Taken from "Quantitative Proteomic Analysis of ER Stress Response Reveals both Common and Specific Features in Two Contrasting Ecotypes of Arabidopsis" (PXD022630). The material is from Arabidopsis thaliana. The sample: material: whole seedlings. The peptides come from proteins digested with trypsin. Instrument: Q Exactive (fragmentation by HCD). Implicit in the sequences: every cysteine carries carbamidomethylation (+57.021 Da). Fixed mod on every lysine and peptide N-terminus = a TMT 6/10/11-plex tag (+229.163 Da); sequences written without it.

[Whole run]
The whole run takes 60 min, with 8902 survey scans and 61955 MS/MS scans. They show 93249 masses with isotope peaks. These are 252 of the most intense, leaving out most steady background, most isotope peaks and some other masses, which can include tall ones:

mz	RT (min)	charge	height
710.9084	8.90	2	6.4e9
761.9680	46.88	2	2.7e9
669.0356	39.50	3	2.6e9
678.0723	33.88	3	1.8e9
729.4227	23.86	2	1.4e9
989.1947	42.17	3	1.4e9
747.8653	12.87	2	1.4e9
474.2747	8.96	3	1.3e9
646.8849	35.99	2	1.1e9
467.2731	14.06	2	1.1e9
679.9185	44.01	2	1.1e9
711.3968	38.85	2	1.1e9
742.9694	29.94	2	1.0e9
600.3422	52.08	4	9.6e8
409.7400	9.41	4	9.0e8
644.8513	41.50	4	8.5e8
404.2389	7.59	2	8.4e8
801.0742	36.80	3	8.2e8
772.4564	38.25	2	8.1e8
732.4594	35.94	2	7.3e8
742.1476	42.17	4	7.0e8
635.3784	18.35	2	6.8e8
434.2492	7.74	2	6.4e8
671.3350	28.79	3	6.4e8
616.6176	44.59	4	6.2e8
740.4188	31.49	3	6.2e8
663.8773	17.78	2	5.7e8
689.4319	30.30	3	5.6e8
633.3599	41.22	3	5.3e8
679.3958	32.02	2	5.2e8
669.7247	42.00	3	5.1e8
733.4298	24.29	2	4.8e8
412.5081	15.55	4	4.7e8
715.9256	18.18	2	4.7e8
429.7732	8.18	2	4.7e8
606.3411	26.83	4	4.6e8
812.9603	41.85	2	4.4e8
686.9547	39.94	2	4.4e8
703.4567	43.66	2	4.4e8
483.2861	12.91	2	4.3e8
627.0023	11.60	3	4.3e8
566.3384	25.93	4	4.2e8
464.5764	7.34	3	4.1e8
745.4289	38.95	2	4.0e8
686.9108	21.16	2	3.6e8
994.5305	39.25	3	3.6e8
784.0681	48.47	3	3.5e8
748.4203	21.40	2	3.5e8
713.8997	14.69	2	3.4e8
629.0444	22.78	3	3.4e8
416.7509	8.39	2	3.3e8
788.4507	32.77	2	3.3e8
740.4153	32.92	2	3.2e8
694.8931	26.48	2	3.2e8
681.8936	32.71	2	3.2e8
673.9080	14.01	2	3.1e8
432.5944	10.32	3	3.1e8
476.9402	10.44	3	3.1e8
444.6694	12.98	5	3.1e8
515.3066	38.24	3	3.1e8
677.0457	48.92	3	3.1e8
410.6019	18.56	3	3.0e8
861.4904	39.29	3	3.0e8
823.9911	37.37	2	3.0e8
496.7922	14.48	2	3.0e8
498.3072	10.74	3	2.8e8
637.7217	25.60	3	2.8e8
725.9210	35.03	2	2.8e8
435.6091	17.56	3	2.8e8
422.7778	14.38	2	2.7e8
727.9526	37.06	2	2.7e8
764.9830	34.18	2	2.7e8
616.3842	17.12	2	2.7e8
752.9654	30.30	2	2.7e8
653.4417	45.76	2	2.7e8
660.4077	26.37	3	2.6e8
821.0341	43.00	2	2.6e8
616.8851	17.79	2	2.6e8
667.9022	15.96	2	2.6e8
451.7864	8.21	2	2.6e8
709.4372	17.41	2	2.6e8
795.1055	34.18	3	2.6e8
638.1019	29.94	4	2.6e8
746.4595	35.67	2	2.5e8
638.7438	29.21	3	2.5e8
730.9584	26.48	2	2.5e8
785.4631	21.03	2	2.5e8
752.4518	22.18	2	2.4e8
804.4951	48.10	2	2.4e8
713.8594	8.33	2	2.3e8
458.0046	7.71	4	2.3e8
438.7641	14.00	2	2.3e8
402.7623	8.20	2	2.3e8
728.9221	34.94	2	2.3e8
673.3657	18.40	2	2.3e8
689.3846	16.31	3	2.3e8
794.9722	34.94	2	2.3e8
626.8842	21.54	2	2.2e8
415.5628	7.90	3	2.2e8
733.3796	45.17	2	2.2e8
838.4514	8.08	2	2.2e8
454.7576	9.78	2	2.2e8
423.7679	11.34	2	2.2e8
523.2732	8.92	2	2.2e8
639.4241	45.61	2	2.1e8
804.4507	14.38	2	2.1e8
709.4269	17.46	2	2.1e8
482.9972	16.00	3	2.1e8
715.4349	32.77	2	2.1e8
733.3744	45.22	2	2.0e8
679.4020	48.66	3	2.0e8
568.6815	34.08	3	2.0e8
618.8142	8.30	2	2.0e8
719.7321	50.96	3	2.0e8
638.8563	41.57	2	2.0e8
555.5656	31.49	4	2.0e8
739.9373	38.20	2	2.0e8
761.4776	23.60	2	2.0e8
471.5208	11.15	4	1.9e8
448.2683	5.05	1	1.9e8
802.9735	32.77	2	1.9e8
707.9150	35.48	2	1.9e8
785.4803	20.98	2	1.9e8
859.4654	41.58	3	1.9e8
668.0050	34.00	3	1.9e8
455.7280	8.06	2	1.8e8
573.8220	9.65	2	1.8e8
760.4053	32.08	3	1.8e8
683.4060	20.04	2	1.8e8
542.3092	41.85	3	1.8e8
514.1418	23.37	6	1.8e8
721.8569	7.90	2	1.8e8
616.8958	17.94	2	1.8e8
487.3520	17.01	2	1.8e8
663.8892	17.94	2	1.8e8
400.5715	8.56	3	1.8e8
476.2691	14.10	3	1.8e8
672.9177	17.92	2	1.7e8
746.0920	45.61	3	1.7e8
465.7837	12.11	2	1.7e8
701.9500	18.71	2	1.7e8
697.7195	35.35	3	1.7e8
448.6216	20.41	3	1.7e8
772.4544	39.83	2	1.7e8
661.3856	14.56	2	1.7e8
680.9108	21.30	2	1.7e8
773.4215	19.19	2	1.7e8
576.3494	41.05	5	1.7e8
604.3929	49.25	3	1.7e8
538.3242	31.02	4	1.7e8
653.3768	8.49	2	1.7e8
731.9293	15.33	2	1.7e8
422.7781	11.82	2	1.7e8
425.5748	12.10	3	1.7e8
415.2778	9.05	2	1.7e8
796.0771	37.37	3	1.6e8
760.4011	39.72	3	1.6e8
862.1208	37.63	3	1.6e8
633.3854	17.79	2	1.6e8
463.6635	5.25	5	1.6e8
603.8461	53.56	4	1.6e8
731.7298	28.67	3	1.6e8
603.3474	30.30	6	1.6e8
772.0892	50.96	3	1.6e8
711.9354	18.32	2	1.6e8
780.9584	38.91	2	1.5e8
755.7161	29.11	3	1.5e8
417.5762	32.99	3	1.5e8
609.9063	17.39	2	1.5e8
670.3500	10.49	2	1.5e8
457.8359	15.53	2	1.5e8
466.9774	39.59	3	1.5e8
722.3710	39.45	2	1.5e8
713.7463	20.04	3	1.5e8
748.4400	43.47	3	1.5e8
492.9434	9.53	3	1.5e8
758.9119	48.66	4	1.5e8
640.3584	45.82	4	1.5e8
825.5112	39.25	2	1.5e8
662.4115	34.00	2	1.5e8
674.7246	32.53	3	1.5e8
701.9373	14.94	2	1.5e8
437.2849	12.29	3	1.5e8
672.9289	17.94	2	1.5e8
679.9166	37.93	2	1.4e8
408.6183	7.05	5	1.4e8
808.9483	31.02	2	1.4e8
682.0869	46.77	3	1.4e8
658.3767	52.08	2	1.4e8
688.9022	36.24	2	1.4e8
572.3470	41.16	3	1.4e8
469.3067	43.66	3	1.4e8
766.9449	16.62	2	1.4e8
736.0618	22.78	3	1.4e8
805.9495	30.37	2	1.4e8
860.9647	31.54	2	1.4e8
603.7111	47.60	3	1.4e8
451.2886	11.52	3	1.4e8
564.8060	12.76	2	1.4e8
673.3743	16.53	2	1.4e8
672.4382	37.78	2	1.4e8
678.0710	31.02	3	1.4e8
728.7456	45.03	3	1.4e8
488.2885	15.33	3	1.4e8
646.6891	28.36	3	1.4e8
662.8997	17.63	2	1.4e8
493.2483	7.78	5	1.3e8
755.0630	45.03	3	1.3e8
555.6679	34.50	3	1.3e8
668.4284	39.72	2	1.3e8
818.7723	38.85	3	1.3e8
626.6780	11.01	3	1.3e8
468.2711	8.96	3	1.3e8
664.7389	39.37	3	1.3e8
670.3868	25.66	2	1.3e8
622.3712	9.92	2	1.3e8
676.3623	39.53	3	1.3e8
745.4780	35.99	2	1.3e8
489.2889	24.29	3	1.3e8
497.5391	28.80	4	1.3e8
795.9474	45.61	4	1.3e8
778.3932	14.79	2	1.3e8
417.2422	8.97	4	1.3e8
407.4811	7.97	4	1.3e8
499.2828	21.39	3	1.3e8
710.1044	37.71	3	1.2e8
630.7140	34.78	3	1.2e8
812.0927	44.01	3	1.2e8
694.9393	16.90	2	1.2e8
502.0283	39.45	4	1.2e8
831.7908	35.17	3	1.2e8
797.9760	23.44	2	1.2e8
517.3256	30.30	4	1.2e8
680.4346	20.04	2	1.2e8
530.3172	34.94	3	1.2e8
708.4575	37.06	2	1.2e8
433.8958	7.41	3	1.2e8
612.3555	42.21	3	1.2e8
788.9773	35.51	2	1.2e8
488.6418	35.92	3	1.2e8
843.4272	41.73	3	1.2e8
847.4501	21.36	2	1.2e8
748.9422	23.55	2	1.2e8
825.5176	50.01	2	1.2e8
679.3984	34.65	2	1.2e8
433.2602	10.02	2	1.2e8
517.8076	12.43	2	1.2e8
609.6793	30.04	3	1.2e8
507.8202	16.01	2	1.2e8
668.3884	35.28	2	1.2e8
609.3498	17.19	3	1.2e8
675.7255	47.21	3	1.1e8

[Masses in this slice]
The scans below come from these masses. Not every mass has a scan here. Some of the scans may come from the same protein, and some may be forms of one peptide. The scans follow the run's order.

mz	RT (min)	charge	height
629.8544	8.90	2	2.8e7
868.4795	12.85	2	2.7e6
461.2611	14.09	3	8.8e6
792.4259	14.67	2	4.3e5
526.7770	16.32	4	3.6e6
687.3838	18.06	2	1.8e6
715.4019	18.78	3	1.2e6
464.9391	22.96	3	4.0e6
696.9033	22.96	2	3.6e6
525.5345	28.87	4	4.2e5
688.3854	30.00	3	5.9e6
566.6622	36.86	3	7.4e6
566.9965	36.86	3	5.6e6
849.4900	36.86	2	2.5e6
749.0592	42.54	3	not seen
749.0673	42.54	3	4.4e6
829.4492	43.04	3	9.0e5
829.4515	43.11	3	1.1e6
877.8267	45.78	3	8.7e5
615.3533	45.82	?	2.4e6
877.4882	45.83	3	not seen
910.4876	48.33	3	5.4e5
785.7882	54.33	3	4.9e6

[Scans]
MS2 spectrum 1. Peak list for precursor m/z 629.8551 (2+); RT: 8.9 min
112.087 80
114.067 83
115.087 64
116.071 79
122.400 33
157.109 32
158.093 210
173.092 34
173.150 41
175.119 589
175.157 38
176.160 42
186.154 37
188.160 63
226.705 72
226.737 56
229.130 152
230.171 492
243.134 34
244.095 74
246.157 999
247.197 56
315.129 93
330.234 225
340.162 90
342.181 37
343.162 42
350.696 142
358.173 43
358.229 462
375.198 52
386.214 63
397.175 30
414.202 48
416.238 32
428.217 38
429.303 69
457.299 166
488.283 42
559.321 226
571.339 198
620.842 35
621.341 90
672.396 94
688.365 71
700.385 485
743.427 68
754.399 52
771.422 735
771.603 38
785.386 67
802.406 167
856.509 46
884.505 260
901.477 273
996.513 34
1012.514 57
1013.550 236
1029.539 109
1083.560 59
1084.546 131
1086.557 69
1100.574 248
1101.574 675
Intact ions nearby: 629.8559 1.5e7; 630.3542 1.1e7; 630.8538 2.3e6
Peak annotations: 175.119 (y1 +R), 246.157 (y2 +A), 375.198 (y3 +E), 488.283 (y4 +I), 559.321 (y5 +A), 688.365 (y6 +E), 802.406 (y7 +N), 901.477 (y8 +V), 358.229 (b1 +Q), 457.299 (b2 +V), 571.339 (b3 +N), 700.385 (b4 +E), 771.422 (b5 +A), 884.505 (b6 +I), 1013.550 (b7 +E), 157.109 (y1-H2O), 158.093 (y1-NH3), 229.130 (y2-NH3), 358.173 (y3-NH3), 785.386 (y7-NH3), 754.399 (b5-NH3), 996.513 (b7-NH3), 330.234 (a1), 429.303 (a2), 672.396 (a4), 743.427 (a5), 856.509 (a6), 620.842 (precursor-H2O^2), 621.341 (precursor-NH3^2), 243.134 (internal IE), 244.095 (internal NE), 315.129 (internal NEA), 343.162 (internal VNE), 414.202 (internal VNEA), 428.217 (internal NEAI), 112.087 (imm(R-NH3)), 230.171 (tag ion)
Shortlist:
- QVNEAIEAR, almost certain
Protein: ATP-dependent Clp protease proteolytic subunit 6, chloroplastic (CLPP6, Q9SAA2)

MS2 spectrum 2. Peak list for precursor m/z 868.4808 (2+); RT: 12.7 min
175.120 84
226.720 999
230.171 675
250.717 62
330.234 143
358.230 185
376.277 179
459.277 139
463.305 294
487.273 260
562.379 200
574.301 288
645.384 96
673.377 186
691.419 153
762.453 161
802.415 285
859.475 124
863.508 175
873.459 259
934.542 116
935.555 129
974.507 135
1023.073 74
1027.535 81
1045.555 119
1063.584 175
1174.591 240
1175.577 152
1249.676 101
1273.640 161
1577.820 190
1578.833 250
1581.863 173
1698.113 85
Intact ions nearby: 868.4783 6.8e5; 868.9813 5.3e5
Peak annotations: 376.277 (y1 +K), 463.305 (y2 +S), 562.379 (y3 +V), 691.419 (y4 +E), 762.453 (y5 +A), 863.508 (y6 +T), 934.542 (y7 +A), 1063.584 (y8 +E), 1249.676 (y10 +SV), 358.230 (b1 +Q), 487.273 (b2 +E), 574.301 (b3 +S), 673.377 (b4 +V), 802.415 (b5 +E), 873.459 (b6 +A), 974.507 (b7 +T), 1045.555 (b8 +A), 1174.591 (b9 +E), 1273.640 (b10 +V), 1027.535 (b8-H2O), 330.234 (a1), 459.277 (a2), 645.384 (a4), 859.475 (precursor-H2O^2), 230.171 (tag ion), 935.555 (y7 M+1), 1175.577 (b9 M+1)
Shortlist:
- QESVEATAEVSK, highly likely
Protein: 26S proteasome non-ATPase regulatory subunit 2 homolog A (RPN1A, Q9SIV2) (or a close relative)

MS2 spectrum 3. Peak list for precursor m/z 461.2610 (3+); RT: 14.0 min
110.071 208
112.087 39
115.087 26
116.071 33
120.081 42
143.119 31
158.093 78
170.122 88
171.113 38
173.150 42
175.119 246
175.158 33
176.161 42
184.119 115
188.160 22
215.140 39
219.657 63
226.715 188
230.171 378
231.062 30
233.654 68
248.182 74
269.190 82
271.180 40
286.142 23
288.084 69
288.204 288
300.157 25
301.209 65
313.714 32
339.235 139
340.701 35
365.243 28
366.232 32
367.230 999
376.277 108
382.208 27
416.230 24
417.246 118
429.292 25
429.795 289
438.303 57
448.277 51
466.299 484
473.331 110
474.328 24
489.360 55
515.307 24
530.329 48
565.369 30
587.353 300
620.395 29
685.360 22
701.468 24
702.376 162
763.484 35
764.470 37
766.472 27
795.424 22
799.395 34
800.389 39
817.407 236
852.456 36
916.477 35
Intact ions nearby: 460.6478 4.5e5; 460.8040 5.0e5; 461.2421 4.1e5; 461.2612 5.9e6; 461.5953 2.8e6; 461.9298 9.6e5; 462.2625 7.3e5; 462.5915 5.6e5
Peak annotations: 175.119 (y1 +R), 288.204 (y2 +L), 417.246 (y3 +E), 530.329 (y4 +L), 587.353 (y5 +G), 702.376 (y6 +D), 817.407 (y7 +D), 916.477 (y8 +V), 367.230 (b1 +H), 184.119 (b1^2), 466.299 (b2 +V), 233.654 (b2^2), 565.369 (b3 +V), 340.701 (b4^2 +D), 795.424 (b5 +D), 158.093 (y1-NH3), 271.180 (y2-NH3), 685.360 (y6-NH3), 799.395 (y7-H2O), 339.235 (a1), 438.303 (a2), 143.119 (internal GL-CO), 171.113 (internal GL), 231.062 (internal DD), 286.142 (internal DGL), 288.084 (internal DDG), 300.157 (internal GLE), 110.071 (imm(H)), 112.087 (imm(R-NH3)), 230.171 (tag ion)
Shortlist:
- HVVDDGLELR, highly likely
Protein: Cullin-associated NEDD8-dissociated protein 1 (CAND1, Q8L5Y6)

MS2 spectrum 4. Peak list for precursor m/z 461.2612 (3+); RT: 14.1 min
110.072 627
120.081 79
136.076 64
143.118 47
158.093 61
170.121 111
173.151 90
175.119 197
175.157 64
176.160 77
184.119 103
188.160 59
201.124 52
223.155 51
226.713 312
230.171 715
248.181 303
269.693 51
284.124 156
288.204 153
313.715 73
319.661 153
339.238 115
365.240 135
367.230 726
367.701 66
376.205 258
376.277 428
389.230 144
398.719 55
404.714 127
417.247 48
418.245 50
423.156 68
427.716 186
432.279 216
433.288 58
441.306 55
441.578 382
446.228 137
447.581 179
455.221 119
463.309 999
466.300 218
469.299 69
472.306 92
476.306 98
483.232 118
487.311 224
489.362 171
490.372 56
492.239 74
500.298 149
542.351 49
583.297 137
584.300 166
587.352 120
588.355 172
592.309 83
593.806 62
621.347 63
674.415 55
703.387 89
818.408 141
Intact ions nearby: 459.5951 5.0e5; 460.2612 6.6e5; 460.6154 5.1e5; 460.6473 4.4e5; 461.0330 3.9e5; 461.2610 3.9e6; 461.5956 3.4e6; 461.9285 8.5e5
Same precursor as scan 3 and at about the same time. Shared peaks include scan 3's b1, b1^2, b2, y1, y2, y3 and y5.
Peak annotations: 175.119 (y1 +R), 288.204 (y2 +L), 417.247 (y3 +E), 587.352 (y5 +GL), 367.230 (b1 +H), 184.119 (b1^2), 466.300 (b2 +V), 158.093 (y1-NH3), 339.238 (a1), 110.072 (imm(H)), 230.171 (tag ion)
Shortlist:
- HVVDDGLELR, highly likely
Protein: Cullin-associated NEDD8-dissociated protein 1 (CAND1, Q8L5Y6)

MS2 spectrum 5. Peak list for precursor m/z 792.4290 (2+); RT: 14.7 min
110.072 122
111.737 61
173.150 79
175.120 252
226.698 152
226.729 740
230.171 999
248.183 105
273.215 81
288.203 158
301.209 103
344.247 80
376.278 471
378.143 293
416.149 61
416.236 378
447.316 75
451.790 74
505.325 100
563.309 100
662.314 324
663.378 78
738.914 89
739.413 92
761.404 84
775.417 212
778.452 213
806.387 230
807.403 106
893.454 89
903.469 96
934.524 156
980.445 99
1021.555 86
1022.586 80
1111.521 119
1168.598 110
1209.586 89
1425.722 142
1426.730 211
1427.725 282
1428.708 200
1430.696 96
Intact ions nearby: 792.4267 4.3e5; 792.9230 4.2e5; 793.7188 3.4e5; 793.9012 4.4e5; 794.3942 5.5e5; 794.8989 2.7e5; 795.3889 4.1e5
Peak annotations: 376.278 (y1 +K), 505.325 (y2 +E), 778.452 (y5 +SSV), 1021.555 (y7 +QN[Deamidated]), 1168.598 (y8 +F), 301.209 (b1 +A), 416.236 (b2 +D), 563.309 (b3 +F), 806.387 (b5 +QN[Deamidated]), 893.454 (b6 +S), 980.445 (b7 +S), 761.404 (y5-NH3), 273.215 (a1), 230.171 (tag ion), 807.403 (b5 M+1)
Shortlist:
- ADFQN[Deamidated]SSVEK, highly likely
Protein: Cullin-associated NEDD8-dissociated protein 1 (CAND1, Q8L5Y6)

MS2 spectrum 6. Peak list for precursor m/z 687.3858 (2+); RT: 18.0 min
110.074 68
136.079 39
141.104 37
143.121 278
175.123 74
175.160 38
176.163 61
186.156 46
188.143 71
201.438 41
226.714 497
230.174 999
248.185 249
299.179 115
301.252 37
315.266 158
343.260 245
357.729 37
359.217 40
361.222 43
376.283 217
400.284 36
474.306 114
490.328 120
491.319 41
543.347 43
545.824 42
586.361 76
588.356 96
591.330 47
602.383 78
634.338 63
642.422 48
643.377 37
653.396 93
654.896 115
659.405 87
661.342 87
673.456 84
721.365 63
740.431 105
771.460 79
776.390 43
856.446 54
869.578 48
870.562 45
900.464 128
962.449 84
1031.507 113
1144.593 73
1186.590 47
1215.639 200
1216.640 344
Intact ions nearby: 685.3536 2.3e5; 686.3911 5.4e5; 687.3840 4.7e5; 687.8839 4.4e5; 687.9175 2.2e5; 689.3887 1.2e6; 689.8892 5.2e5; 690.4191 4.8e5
Peak annotations: 376.283 (y1 +K), 490.328 (y3 +GG), 653.396 (y4 +Y), 740.431 (y5 +S), 900.464 (y6 +C), 1031.507 (y7 +M), 343.260 (b1 +L), 474.306 (b2 +M), 634.338 (b3 +C), 721.365 (b4 +S), 315.266 (a1), 136.079 (imm(Y)), 230.174 (tag ion)
Shortlist:
- LMCSYGGK, almost certain
Protein: Gb|AAD14519.1 (At5g09620, Q9LXC6)

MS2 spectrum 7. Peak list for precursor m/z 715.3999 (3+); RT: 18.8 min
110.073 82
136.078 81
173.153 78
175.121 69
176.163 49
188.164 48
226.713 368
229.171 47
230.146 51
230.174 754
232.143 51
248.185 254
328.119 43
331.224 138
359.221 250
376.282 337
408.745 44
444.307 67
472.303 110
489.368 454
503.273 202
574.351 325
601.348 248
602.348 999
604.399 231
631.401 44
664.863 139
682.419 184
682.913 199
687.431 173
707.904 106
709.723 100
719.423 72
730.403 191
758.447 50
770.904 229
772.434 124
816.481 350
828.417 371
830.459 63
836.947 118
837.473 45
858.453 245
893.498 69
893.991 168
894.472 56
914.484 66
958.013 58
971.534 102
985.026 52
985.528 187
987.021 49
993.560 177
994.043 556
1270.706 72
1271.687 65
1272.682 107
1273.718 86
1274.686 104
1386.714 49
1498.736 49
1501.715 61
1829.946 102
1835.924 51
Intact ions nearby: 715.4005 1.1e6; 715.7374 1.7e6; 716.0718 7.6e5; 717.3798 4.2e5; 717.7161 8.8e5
Peak annotations: 376.282 (y1 +K), 489.368 (y2 +L), 604.399 (y3 +D), 719.423 (y4 +D), 816.481 (y5 +P), 408.745 (y5^2), 707.904 (y10^2), 772.434 (y11^2 +E), 836.947 (y12^2 +E), 893.498 (y13^2 +I), 359.221 (b1 +E), 472.303 (b2 +I), 601.348 (b3 +E), 730.403 (b4 +E), 858.453 (b5 +Q), 971.534 (b6 +L), 664.863 (b9^2 +NSR), 770.904 (b11^2 +PD), 828.417 (b12^2 +D), 331.224 (a1), 444.307 (a2), 830.459 (a5), 709.723 (precursor-NH3^3), 328.119 (internal PDD), 230.174 (tag ion)
Shortlist:
- EIEEQLNSRPDDLK, almost certain
Protein: D-cysteine desulfhydrase (AT9943_LOCUS3354, A0A7G2DZQ8)

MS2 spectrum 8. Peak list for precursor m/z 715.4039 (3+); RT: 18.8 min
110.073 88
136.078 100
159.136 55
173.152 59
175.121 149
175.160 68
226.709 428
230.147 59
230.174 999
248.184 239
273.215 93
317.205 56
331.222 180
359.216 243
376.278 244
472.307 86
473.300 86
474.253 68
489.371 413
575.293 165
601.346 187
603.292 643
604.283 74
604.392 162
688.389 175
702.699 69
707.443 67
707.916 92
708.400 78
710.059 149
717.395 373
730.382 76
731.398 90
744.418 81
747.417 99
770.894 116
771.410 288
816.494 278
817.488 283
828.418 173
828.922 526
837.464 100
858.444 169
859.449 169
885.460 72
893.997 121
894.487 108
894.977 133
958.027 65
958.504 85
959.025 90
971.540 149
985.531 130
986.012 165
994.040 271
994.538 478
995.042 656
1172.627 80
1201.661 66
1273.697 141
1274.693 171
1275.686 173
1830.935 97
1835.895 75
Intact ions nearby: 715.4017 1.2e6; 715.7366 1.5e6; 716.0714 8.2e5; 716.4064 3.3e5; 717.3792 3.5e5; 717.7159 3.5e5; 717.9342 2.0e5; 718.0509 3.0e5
Same precursor as scan 7 and at about the same time. Shared peaks include scan 7's b6, b11^2, b12^2, y1, y2, y3, y5 and y10^2.
Peak annotations: 376.278 (y1 +K), 489.371 (y2 +L), 604.392 (y3 +D), 816.494 (y5 +PD), 707.916 (y10^2), 359.216 (b1 +E), 472.307 (b2 +I), 601.346 (b3 +E), 730.382 (b4 +E), 858.444 (b5 +Q), 971.540 (b6 +L), 1172.627 (b8 +NS), 770.894 (b11^2 +RPD), 828.418 (b12^2 +D), 331.222 (a1), 230.174 (tag ion), 817.488 (y5 M+1), 859.449 (b5 M+1)
Shortlist:
- EIEEQLNSRPDDLK, almost certain
Protein: D-cysteine desulfhydrase (AT9943_LOCUS3354, A0A7G2DZQ8)

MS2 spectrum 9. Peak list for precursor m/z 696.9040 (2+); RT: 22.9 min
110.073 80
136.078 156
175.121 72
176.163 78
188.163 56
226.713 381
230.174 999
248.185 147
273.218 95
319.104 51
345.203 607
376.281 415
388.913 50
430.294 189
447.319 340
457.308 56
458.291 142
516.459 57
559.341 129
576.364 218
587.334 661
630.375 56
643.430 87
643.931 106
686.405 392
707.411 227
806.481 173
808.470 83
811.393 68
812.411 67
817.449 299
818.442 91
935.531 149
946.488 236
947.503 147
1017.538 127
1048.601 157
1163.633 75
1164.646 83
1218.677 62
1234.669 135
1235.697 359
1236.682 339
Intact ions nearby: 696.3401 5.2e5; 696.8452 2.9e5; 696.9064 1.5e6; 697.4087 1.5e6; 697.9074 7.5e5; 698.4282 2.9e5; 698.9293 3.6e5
Peak annotations: 376.281 (y1 +K), 447.319 (y2 +A), 576.364 (y3 +E), 707.411 (y4 +M), 806.481 (y5 +V), 935.531 (y6 +E), 1048.601 (y7 +I), 345.203 (b1 +D), 458.291 (b2 +I), 587.334 (b3 +E), 686.405 (b4 +V), 817.449 (b5 +M), 946.488 (b6 +E), 1017.538 (b7 +A), 430.294 (a2), 559.341 (a3), 230.174 (tag ion), 818.442 (b5 M+1), 947.503 (b6 M+1)
Shortlist:
- DIEVMEAK, almost certain
Protein: 26S proteasome non-ATPase regulatory subunit 2 homolog A (RPN1A, Q9SIV2) (or a close relative)

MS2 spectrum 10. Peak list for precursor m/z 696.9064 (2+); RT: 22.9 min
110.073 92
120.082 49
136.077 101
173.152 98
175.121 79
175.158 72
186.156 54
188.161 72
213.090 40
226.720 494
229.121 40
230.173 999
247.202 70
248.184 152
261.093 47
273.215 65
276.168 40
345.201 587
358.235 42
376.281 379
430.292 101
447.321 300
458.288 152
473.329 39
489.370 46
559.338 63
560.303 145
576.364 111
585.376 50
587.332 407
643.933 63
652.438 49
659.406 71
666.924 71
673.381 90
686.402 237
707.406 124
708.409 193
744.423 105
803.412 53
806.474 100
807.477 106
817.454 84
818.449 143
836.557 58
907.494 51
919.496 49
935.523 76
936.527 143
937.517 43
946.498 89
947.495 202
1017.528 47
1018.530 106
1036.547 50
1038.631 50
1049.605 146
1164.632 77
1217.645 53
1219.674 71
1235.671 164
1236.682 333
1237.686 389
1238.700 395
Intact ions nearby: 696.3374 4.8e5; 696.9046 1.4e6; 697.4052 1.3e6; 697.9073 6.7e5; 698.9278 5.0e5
The same precursor as scan 9 and at about the same time. Recurring here: that scan's b6, b7, y1, y2, y3, y4, y5 and y6.
Peak annotations: 376.281 (y1 +K), 447.321 (y2 +A), 576.364 (y3 +E), 707.406 (y4 +M), 806.474 (y5 +V), 935.523 (y6 +E), 345.201 (b1 +D), 458.288 (b2 +I), 587.332 (b3 +E), 686.402 (b4 +V), 946.498 (b6 +ME), 1017.528 (b7 +A), 430.292 (a2), 559.338 (a3), 230.173 (tag ion)
Shortlist:
- DIEVMEAK, almost certain
Protein: 26S proteasome non-ATPase regulatory subunit 2 homolog A (RPN1A, Q9SIV2) (or a close relative)

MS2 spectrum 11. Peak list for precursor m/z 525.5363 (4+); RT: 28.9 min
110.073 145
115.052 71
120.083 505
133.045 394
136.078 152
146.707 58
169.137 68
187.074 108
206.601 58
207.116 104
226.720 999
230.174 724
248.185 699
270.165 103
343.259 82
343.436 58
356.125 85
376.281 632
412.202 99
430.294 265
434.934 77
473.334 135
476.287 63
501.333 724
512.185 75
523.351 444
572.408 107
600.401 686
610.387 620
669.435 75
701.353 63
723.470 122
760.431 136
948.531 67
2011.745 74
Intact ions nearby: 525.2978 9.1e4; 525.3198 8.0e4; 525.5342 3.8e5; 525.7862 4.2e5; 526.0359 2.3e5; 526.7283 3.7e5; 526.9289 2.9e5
Peak annotations: 376.281 (y1 +K), 523.351 (y2 +F), 610.387 (y3 +S), 723.470 (y4 +I), 343.259 (b1 +L), 430.294 (b2 +S), 501.333 (b3 +A), 600.401 (b4 +V), 760.431 (b5 +C), 473.334 (a3), 572.408 (a4), 115.052 (internal GG), 187.074 (internal GE), 120.083 (imm(F)), 133.045 (imm(C(cam))), 230.174 (tag ion)
Shortlist:
- LSAVCSGGGDGGEISFK, almost certain
Protein: Gb|AAD14519.1 (At5g09620, Q9LXC6)

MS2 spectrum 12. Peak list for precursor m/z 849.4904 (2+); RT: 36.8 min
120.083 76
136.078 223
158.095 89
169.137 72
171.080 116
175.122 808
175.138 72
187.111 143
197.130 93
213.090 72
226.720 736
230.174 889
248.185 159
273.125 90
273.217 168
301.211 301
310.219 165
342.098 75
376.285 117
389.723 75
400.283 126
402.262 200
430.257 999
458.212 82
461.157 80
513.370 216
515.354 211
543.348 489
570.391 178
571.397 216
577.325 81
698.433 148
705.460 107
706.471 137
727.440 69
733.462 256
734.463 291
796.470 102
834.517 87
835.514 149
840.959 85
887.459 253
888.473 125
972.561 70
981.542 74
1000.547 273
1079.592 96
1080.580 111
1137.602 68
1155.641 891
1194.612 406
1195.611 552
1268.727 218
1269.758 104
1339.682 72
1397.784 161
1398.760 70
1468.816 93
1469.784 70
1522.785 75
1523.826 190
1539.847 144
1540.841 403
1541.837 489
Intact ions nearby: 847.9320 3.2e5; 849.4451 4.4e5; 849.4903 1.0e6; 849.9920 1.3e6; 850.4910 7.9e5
Peak annotations: 175.122 (y1 +R), 698.433 (y6), 1155.641 (y10), 1268.727 (y11 +L), 1397.784 (y12 +E), 301.211 (b1 +A), 430.257 (b2 +E), 543.348 (b3 +L), 727.440 (b5 +PS), 887.459 (b6 +C), 1000.547 (b7 +L), 1523.826 (b12), 158.095 (y1-NH3), 273.125 (y2-NH3), 1137.602 (y10-H2O), 1079.592 (b8-H2O), 273.217 (a1), 402.262 (a2), 515.354 (a3), 972.561 (a7), 840.959 (precursor-NH3^2), 169.137 (internal PV-CO), 197.130 (internal PV), 310.219 (internal LPV), 458.212 (internal LPSC), 230.174 (tag ion), 888.473 (b6 M+1), 1080.580 (b8-H2O M+1)
Shortlist:
- AELPSCLPVLVDR, almost certain
Protein: Cullin-associated NEDD8-dissociated protein 1 (CAND1, Q8L5Y6)

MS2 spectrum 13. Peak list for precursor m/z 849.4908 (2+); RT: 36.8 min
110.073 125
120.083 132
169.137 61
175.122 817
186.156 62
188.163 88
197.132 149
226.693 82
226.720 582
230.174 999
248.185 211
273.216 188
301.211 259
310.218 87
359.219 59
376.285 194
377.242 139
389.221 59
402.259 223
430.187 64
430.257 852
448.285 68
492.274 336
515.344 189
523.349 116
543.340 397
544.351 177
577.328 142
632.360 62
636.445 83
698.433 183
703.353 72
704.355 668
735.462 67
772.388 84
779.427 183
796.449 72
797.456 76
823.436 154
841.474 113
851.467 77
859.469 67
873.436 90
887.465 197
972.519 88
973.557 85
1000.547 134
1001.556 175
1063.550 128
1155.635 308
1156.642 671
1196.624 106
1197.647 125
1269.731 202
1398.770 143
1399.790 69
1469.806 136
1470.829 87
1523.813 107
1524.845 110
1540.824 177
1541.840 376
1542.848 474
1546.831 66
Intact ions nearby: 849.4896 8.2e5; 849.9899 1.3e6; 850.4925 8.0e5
Same precursor as scan 12 and at about the same time. Shared peaks include that scan's b1, b2, b3, b6, b7, y1, y6 and y10.
Peak annotations: 175.122 (y1 +R), 389.221 (y3 +VD), 698.433 (y6 +PVL), 1155.635 (y10), 301.211 (b1 +A), 430.257 (b2 +E), 543.340 (b3 +L), 887.465 (b6 +PSC), 1000.547 (b7 +L), 273.216 (a1), 402.259 (a2), 515.344 (a3), 859.469 (a6), 310.218 (internal LPV), 230.174 (tag ion), 544.351 (b3 M+1)
Shortlist:
- AELPSCLPVLVDR, almost certain
Protein: Cullin-associated NEDD8-dissociated protein 1 (CAND1, Q8L5Y6)

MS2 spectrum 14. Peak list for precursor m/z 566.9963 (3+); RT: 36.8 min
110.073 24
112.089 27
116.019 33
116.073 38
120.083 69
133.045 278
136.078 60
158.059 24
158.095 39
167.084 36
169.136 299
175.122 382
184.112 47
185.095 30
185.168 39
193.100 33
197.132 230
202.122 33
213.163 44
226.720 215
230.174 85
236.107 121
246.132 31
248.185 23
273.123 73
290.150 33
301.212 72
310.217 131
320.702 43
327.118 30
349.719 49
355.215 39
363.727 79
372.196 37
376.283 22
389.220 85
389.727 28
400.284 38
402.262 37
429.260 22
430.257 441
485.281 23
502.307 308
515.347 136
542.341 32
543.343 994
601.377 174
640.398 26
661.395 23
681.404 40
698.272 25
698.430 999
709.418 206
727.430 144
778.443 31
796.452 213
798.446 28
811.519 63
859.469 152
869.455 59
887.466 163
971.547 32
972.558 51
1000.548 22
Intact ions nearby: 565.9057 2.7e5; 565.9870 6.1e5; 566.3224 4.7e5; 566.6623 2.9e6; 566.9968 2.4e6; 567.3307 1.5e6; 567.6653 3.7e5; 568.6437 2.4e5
Peak annotations: 175.122 (y1 +R), 290.150 (y2 +D), 389.220 (y3 +V), 502.307 (y4 +L), 601.377 (y5 +V), 698.430 (y6 +P), 349.719 (y6^2), 811.519 (y7 +L), 971.547 (y8 +C), 301.212 (b1 +A), 430.257 (b2 +E), 543.343 (b3 +L), 640.398 (b4 +P), 727.430 (b5 +S), 887.466 (b6 +C), 1000.548 (b7 +L), 158.095 (y1-NH3), 273.123 (y2-NH3), 372.196 (y3-NH3), 485.281 (y4-NH3), 681.404 (y6-NH3), 709.418 (b5-H2O), 869.455 (b6-H2O), 402.262 (a2), 515.347 (a3), 859.469 (a6), 972.558 (a7), 167.084 (internal PS-H2O), 169.136 (internal PV-CO), 185.095 (internal PS), 185.168 (internal VL-CO), 197.132 (internal PV), 213.163 (internal VL), 310.217 (internal LPV), 112.089 (imm(R-NH3)), 133.045 (imm(C(cam))), 230.174 (tag ion)
Shortlist:
- AELPSCLPVLVDR at M+1, almost certain
Protein: Cullin-associated NEDD8-dissociated protein 1 (CAND1, Q8L5Y6)

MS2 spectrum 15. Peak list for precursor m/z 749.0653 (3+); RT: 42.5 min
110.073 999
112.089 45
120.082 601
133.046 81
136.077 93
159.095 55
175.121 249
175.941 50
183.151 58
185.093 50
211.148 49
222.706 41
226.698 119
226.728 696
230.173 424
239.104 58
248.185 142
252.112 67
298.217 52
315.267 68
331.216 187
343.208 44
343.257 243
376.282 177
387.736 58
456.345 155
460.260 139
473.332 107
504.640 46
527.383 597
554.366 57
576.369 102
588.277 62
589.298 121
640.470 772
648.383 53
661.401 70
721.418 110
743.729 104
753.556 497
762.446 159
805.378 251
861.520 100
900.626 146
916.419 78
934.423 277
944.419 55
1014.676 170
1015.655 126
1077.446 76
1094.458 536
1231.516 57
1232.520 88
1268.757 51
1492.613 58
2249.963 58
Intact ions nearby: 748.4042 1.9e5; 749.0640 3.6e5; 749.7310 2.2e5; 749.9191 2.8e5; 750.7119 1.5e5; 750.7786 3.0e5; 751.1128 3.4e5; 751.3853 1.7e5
Peak annotations: 175.121 (y1 +R), 331.216 (y3 +GV), 460.260 (y4 +E), 589.298 (y5 +E), 805.378 (y7 +SE), 934.423 (y8 +E), 1094.458 (y9 +C), 1231.516 (y10 +H), 343.257 (b1 +I), 456.345 (b2 +L), 527.383 (b3 +A), 640.470 (b4 +L), 753.556 (b5 +L), 900.626 (b6 +F), 1014.676 (b7 +N), 576.369 (b8^2 +H), 916.419 (y8-H2O), 315.267 (a1), 252.112 (internal NH), 298.217 (internal LAL), 110.073 (imm(H)), 112.089 (imm(R-NH3)), 120.082 (imm(F)), 133.046 (imm(C(cam))), 230.173 (tag ion)
Shortlist:
- ILALLFNHCESEEEGVR, almost certain
Protein: Cullin-associated NEDD8-dissociated protein 1 (CAND1, Q8L5Y6)

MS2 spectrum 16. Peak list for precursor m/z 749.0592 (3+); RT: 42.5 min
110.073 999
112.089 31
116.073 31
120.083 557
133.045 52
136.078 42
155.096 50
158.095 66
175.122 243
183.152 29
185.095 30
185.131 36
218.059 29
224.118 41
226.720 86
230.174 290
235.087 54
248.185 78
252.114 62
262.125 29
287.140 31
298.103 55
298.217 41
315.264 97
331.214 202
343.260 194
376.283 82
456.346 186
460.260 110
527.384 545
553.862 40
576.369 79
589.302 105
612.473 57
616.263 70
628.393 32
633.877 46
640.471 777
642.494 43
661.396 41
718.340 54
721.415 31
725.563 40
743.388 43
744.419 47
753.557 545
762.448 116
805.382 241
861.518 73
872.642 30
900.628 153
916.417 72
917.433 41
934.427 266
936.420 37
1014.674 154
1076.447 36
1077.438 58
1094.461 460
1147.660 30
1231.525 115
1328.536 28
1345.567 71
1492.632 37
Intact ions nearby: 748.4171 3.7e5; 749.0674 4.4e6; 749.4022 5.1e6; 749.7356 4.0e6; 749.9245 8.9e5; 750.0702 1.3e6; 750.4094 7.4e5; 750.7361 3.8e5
Same precursor as scan 15 and at about the same time. Shared peaks include scan 15's y1, y3, y4, y5, y7, y8, y9 and y10.
Peak annotations: 175.122 (y1 +R), 331.214 (y3 +GV), 460.260 (y4 +E), 589.302 (y5 +E), 805.382 (y7 +SE), 934.427 (y8 +E), 1094.461 (y9 +C), 1231.525 (y10 +H), 616.263 (y10^2), 1345.567 (y11 +N), 1492.632 (y12 +F), 343.260 (b1 +I), 456.346 (b2 +L), 527.384 (b3 +A), 640.471 (b4 +L), 753.557 (b5 +L), 900.628 (b6 +F), 1014.674 (b7 +N), 576.369 (b8^2 +H), 158.095 (y1-NH3), 916.417 (y8-H2O), 1076.447 (y9-H2O), 1077.438 (y9-NH3), 1328.536 (y11-NH3), 315.264 (a1), 612.473 (a4), 725.563 (a5), 872.642 (a6), 743.388 (precursor-NH3^3), 185.131 (internal LA), 224.118 (internal NH-CO), 252.114 (internal NH), 262.125 (internal FN), 298.103 (internal HC), 298.217 (internal LAL), 110.073 (imm(H)), 112.089 (imm(R-NH3)), 120.083 (imm(F)), 133.045 (imm(C(cam))), 230.174 (tag ion), 917.433 (y8-H2O M+1)
Shortlist:
- ILALLFNHCESEEEGVR, almost certain
Protein: Cullin-associated NEDD8-dissociated protein 1 (CAND1, Q8L5Y6)

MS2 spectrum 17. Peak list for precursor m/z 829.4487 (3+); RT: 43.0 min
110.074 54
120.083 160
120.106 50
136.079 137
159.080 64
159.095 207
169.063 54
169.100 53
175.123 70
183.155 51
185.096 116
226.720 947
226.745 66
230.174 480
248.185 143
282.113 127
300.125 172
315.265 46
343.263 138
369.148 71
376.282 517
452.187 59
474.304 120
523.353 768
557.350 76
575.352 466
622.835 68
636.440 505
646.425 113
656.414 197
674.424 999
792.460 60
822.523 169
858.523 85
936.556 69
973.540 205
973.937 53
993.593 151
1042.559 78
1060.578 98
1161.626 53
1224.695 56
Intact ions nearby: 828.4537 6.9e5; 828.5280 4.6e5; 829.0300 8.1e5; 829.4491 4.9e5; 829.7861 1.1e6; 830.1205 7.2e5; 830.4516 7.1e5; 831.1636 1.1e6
Peak annotations: 376.282 (y1 +K), 523.353 (y2 +F), 636.440 (y3 +L), 822.523 (y4 +W), 936.556 (y5 +N), 993.593 (y6 +G), 1224.695 (y9 +GSS), 343.263 (b1 +L), 474.304 (b2 +M), 575.352 (b3 +T), 674.424 (b4 +V), 858.523 (b6 +PS), 973.540 (b7 +D), 1060.578 (b8 +S), 1161.626 (b9 +T), 557.350 (b3-H2O), 656.414 (b4-H2O), 1042.559 (b8-H2O), 315.265 (a1), 646.425 (a4), 159.080 (internal TG), 185.096 (internal PS), 282.113 (internal PSD-H2O), 300.125 (internal PSD), 120.083 (imm(F)), 159.095 (imm(W)), 230.174 (tag ion)
Shortlist:
- LMTVPSDSTTGSSGNWLFK, almost certain
Protein: 26S proteasome non-ATPase regulatory subunit 2 homolog A (RPN1A, Q9SIV2)

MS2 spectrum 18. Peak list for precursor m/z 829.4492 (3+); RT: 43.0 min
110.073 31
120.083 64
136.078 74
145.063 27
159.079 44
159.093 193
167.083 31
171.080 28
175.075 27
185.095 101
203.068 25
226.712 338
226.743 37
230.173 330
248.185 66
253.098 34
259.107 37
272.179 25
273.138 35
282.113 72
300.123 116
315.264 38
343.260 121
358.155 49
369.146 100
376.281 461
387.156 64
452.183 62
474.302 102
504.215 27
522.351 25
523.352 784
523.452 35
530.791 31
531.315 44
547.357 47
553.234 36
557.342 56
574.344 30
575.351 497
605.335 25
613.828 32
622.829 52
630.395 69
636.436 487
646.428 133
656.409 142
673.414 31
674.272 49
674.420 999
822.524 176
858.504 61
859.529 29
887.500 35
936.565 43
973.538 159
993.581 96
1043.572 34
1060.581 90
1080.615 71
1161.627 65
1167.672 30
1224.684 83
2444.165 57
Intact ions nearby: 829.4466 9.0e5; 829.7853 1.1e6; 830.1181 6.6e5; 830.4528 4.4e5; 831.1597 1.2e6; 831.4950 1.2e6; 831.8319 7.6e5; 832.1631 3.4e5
Same precursor as scan 17 and at about the same time. Shared peaks include that scan's b9, y1, y2, y3, y4, y5, y6 and y9.
Peak annotations: 376.281 (y1 +K), 523.352 (y2 +F), 636.436 (y3 +L), 822.524 (y4 +W), 936.565 (y5 +N), 993.581 (y6 +G), 1080.615 (y7 +S), 1167.672 (y8 +S), 1224.684 (y9 +G), 343.260 (b1 +L), 474.302 (b2 +M), 575.351 (b3 +T), 674.420 (b4 +V), 858.504 (b6 +PS), 973.538 (b7 +D), 1060.581 (b8 +S), 1161.627 (b9 +T), 557.342 (b3-H2O), 656.409 (b4-H2O), 315.264 (a1), 547.357 (a3), 646.428 (a4), 145.063 (internal GS), 159.079 (internal TG), 167.083 (internal PS-H2O), 175.075 (internal SS), 185.095 (internal PS), 203.068 (internal SD), 259.107 (internal SGN), 282.113 (internal PSD-H2O), 300.123 (internal PSD), 358.155 (internal GNW), 387.156 (internal PSDS), 120.083 (imm(F)), 159.093 (imm(W)), 230.173 (tag ion)
Shortlist:
- LMTVPSDSTTGSSGNWLFK, almost certain
Protein: 26S proteasome non-ATPase regulatory subunit 2 homolog A (RPN1A, Q9SIV2)

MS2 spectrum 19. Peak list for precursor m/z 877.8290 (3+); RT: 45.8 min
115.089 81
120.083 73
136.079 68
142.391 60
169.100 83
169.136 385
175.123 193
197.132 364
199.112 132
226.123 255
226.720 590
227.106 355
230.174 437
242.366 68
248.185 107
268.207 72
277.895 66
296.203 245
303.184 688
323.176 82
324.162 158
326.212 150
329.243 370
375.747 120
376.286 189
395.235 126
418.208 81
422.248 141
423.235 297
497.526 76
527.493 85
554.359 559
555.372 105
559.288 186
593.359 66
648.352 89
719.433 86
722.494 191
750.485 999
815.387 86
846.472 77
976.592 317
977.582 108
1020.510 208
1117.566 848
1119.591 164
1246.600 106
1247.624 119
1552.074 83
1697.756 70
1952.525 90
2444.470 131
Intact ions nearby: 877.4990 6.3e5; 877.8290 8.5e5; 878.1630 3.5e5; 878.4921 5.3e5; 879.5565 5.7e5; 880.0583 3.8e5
Peak annotations: 175.123 (y1 +R), 303.184 (y2 +Q), 418.208 (y3 +D), 1020.510 (y8), 1117.566 (y9 +P), 559.288 (y9^2), 1246.600 (y10 +E), 329.243 (b1 +V), 554.359 (b3 +PQ), 750.485 (b5 +PV), 976.592 (b7 +PE), 324.162 (y5-NH3^2), 722.494 (a5), 169.136 (internal PV-CO), 197.132 (internal PV), 199.112 (internal PE-CO), 226.123 (internal PQ), 227.106 (internal PE), 296.203 (internal PVV), 323.176 (internal PQP), 422.248 (internal PQPV), 423.235 (internal PVPE), 648.352 (internal PQPVPE), 120.083 (imm(F)), 230.174 (tag ion), 555.372 (b3 M+1), 977.582 (b7 M+1), 1247.624 (y10 M+1)
Shortlist:
- VPQPVPEPVVLEPPQMFVDQR at M+1, almost certain
Protein: Gb|AAD14519.1 (At5g09620, Q9LXC6)

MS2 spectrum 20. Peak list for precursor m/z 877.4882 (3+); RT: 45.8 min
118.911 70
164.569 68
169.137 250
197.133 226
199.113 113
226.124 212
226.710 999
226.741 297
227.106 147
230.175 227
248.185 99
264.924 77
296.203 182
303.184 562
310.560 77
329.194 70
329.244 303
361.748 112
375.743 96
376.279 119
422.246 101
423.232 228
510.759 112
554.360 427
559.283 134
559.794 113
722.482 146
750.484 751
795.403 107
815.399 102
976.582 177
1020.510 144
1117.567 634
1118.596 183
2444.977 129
Peak annotations: 303.184 (y2 +QR), 795.403 (y6), 1020.510 (y8 +PQ), 510.759 (y8^2), 1117.567 (y9 +P), 559.283 (y9^2), 329.244 (b1 +V), 554.360 (b3 +PQ), 750.484 (b5 +PV), 976.582 (b7 +PE), 722.482 (a5), 169.137 (internal PV-CO), 197.133 (internal PV), 199.113 (internal PE-CO), 226.124 (internal PQ), 227.106 (internal PE), 296.203 (internal PVV), 422.246 (internal PQPV), 423.232 (internal PVPE), 230.175 (tag ion), 559.794 (y9^2 M+1)
Shortlist:
- VPQPVPEPVVLEPPQMFVDQR, highly likely
Protein: Gb|AAD14519.1 (At5g09620, Q9LXC6)

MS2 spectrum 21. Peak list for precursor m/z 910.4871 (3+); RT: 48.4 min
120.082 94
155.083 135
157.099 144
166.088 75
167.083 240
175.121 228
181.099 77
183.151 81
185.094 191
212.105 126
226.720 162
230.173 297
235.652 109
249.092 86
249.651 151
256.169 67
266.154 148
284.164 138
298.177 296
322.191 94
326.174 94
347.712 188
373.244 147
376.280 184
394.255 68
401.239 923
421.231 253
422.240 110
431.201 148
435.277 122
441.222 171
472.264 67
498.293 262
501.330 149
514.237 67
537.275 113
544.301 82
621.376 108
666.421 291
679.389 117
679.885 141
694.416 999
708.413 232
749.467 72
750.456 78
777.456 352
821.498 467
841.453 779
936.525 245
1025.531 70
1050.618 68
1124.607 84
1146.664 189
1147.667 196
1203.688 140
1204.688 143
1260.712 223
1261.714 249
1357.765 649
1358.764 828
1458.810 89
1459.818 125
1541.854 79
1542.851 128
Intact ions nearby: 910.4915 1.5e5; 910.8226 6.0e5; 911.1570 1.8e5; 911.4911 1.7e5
Peak annotations: 175.121 (y1 +R), 322.191 (y2 +F), 435.277 (y3 +L), 621.376 (y5 +SV), 708.413 (y6 +S), 821.498 (y7 +L), 936.525 (y8 +D), 1146.664 (y10 +PL), 1203.688 (y11 +G), 1260.712 (y12 +G), 1357.765 (y13 +P), 679.389 (y13^2), 1458.810 (y14 +T), 401.239 (b2 +GN), 498.293 (b3 +P), 694.416 (b5 +PV), 841.453 (b6 +M[Oxidation]), 1124.607 (b9 +PSV), 1541.854 (y15-CH4SO), 777.456 (b6-CH4SO), 373.244 (a2), 666.421 (a5), 155.083 (internal PG), 157.099 (internal PS-CO), 167.083 (internal PS-H2O), 185.094 (internal PS), 212.105 (internal NP), 249.092 (internal M[Oxidation]T), 266.154 (internal PSV-H2O), 284.164 (internal PSV), 326.174 (internal PLD), 422.240 (internal PGGPL), 431.201 (internal VM[Oxidation]PS), 441.222 (internal PPVM[Oxidation]), 537.275 (internal PGGPLD), 120.082 (imm(F)), 230.173 (tag ion), 679.885 (y13^2 M+1), 1147.667 (y10 M+1), 1204.688 (y11 M+1), 1261.714 (y12 M+1), 1358.764 (y13 M+1), 1459.818 (y14 M+1), 1542.851 (y15-CH4SO M+1)
Shortlist:
- GNPPVM[Oxidation]PSVM[Oxidation]TPGGPLDLSSVLFR, almost certain
Protein: ATP-dependent Clp protease proteolytic subunit 6, chloroplastic (CLPP6, Q9SAA2)

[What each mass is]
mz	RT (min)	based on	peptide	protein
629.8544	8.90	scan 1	QVNEAIEAR	CLPP6
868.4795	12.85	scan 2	QESVEATAEVSK	RPN1A (or a close relative)
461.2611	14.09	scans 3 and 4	HVVDDGLELR	CAND1
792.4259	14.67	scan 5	ADFQN[Deamidated]SSVEK	CAND1
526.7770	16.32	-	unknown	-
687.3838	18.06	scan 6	LMCSYGGK	Gb|AAD14519.1 (Q9LXC6)
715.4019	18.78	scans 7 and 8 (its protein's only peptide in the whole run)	EIEEQLNSRPDDLK	D-cysteine desulfhydrase (A0A7G2DZQ8) (rests on one peptide)
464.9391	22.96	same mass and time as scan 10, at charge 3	DIEVMEAK	RPN1A (or a close relative)
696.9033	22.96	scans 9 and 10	DIEVMEAK	RPN1A (or a close relative)
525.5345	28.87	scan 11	LSAVCSGGGDGGEISFK	Gb|AAD14519.1 (Q9LXC6)
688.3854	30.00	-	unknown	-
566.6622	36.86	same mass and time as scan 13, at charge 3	AELPSCLPVLVDR	CAND1
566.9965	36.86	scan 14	AELPSCLPVLVDR at M+1	CAND1
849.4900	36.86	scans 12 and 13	AELPSCLPVLVDR	CAND1
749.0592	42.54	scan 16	ILALLFNHCESEEEGVR	CAND1
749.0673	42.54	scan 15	ILALLFNHCESEEEGVR	CAND1
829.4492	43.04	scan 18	LMTVPSDSTTGSSGNWLFK	RPN1A
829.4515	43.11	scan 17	LMTVPSDSTTGSSGNWLFK	RPN1A
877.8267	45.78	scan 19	VPQPVPEPVVLEPPQMFVDQR at M+1	Gb|AAD14519.1 (Q9LXC6)
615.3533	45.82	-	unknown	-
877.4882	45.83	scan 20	VPQPVPEPVVLEPPQMFVDQR	Gb|AAD14519.1 (Q9LXC6)
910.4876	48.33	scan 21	GNPPVM[Oxidation]PSVM[Oxidation]TPGGPLDLSSVLFR	CLPP6
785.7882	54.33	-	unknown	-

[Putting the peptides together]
- Scans 1 and 21: 2 peptides of ATP-dependent Clp protease proteolytic subunit 6, chloroplastic (CLPP6, Q9SAA2). These scans cover residues 80-103 and 216-224 of its 271 residues.
- Scans 2, 9, 10, 17 and 18: 3 peptides of 26S proteasome non-ATPase regulatory subunit 2 homolog A (RPN1A, Q9SIV2). These scans cover residues 335-342, 388-406 and 575-586 of its 891 residues. 2 of the peptides could also come from a close relative.
- Scans 3, 4, 5, 12, 13, 14, 15 and 16: 4 peptides of Cullin-associated NEDD8-dissociated protein 1 (CAND1, Q8L5Y6). These scans cover residues 599-611, 922-948 and 1073-1082 of its 1219 residues.
- Scans 6, 11, 19 and 20: 3 peptides of Gb|AAD14519.1 (At5g09620, Q9LXC6). These scans cover residues 42-49, 84-100 and 206-226 of its 531 residues.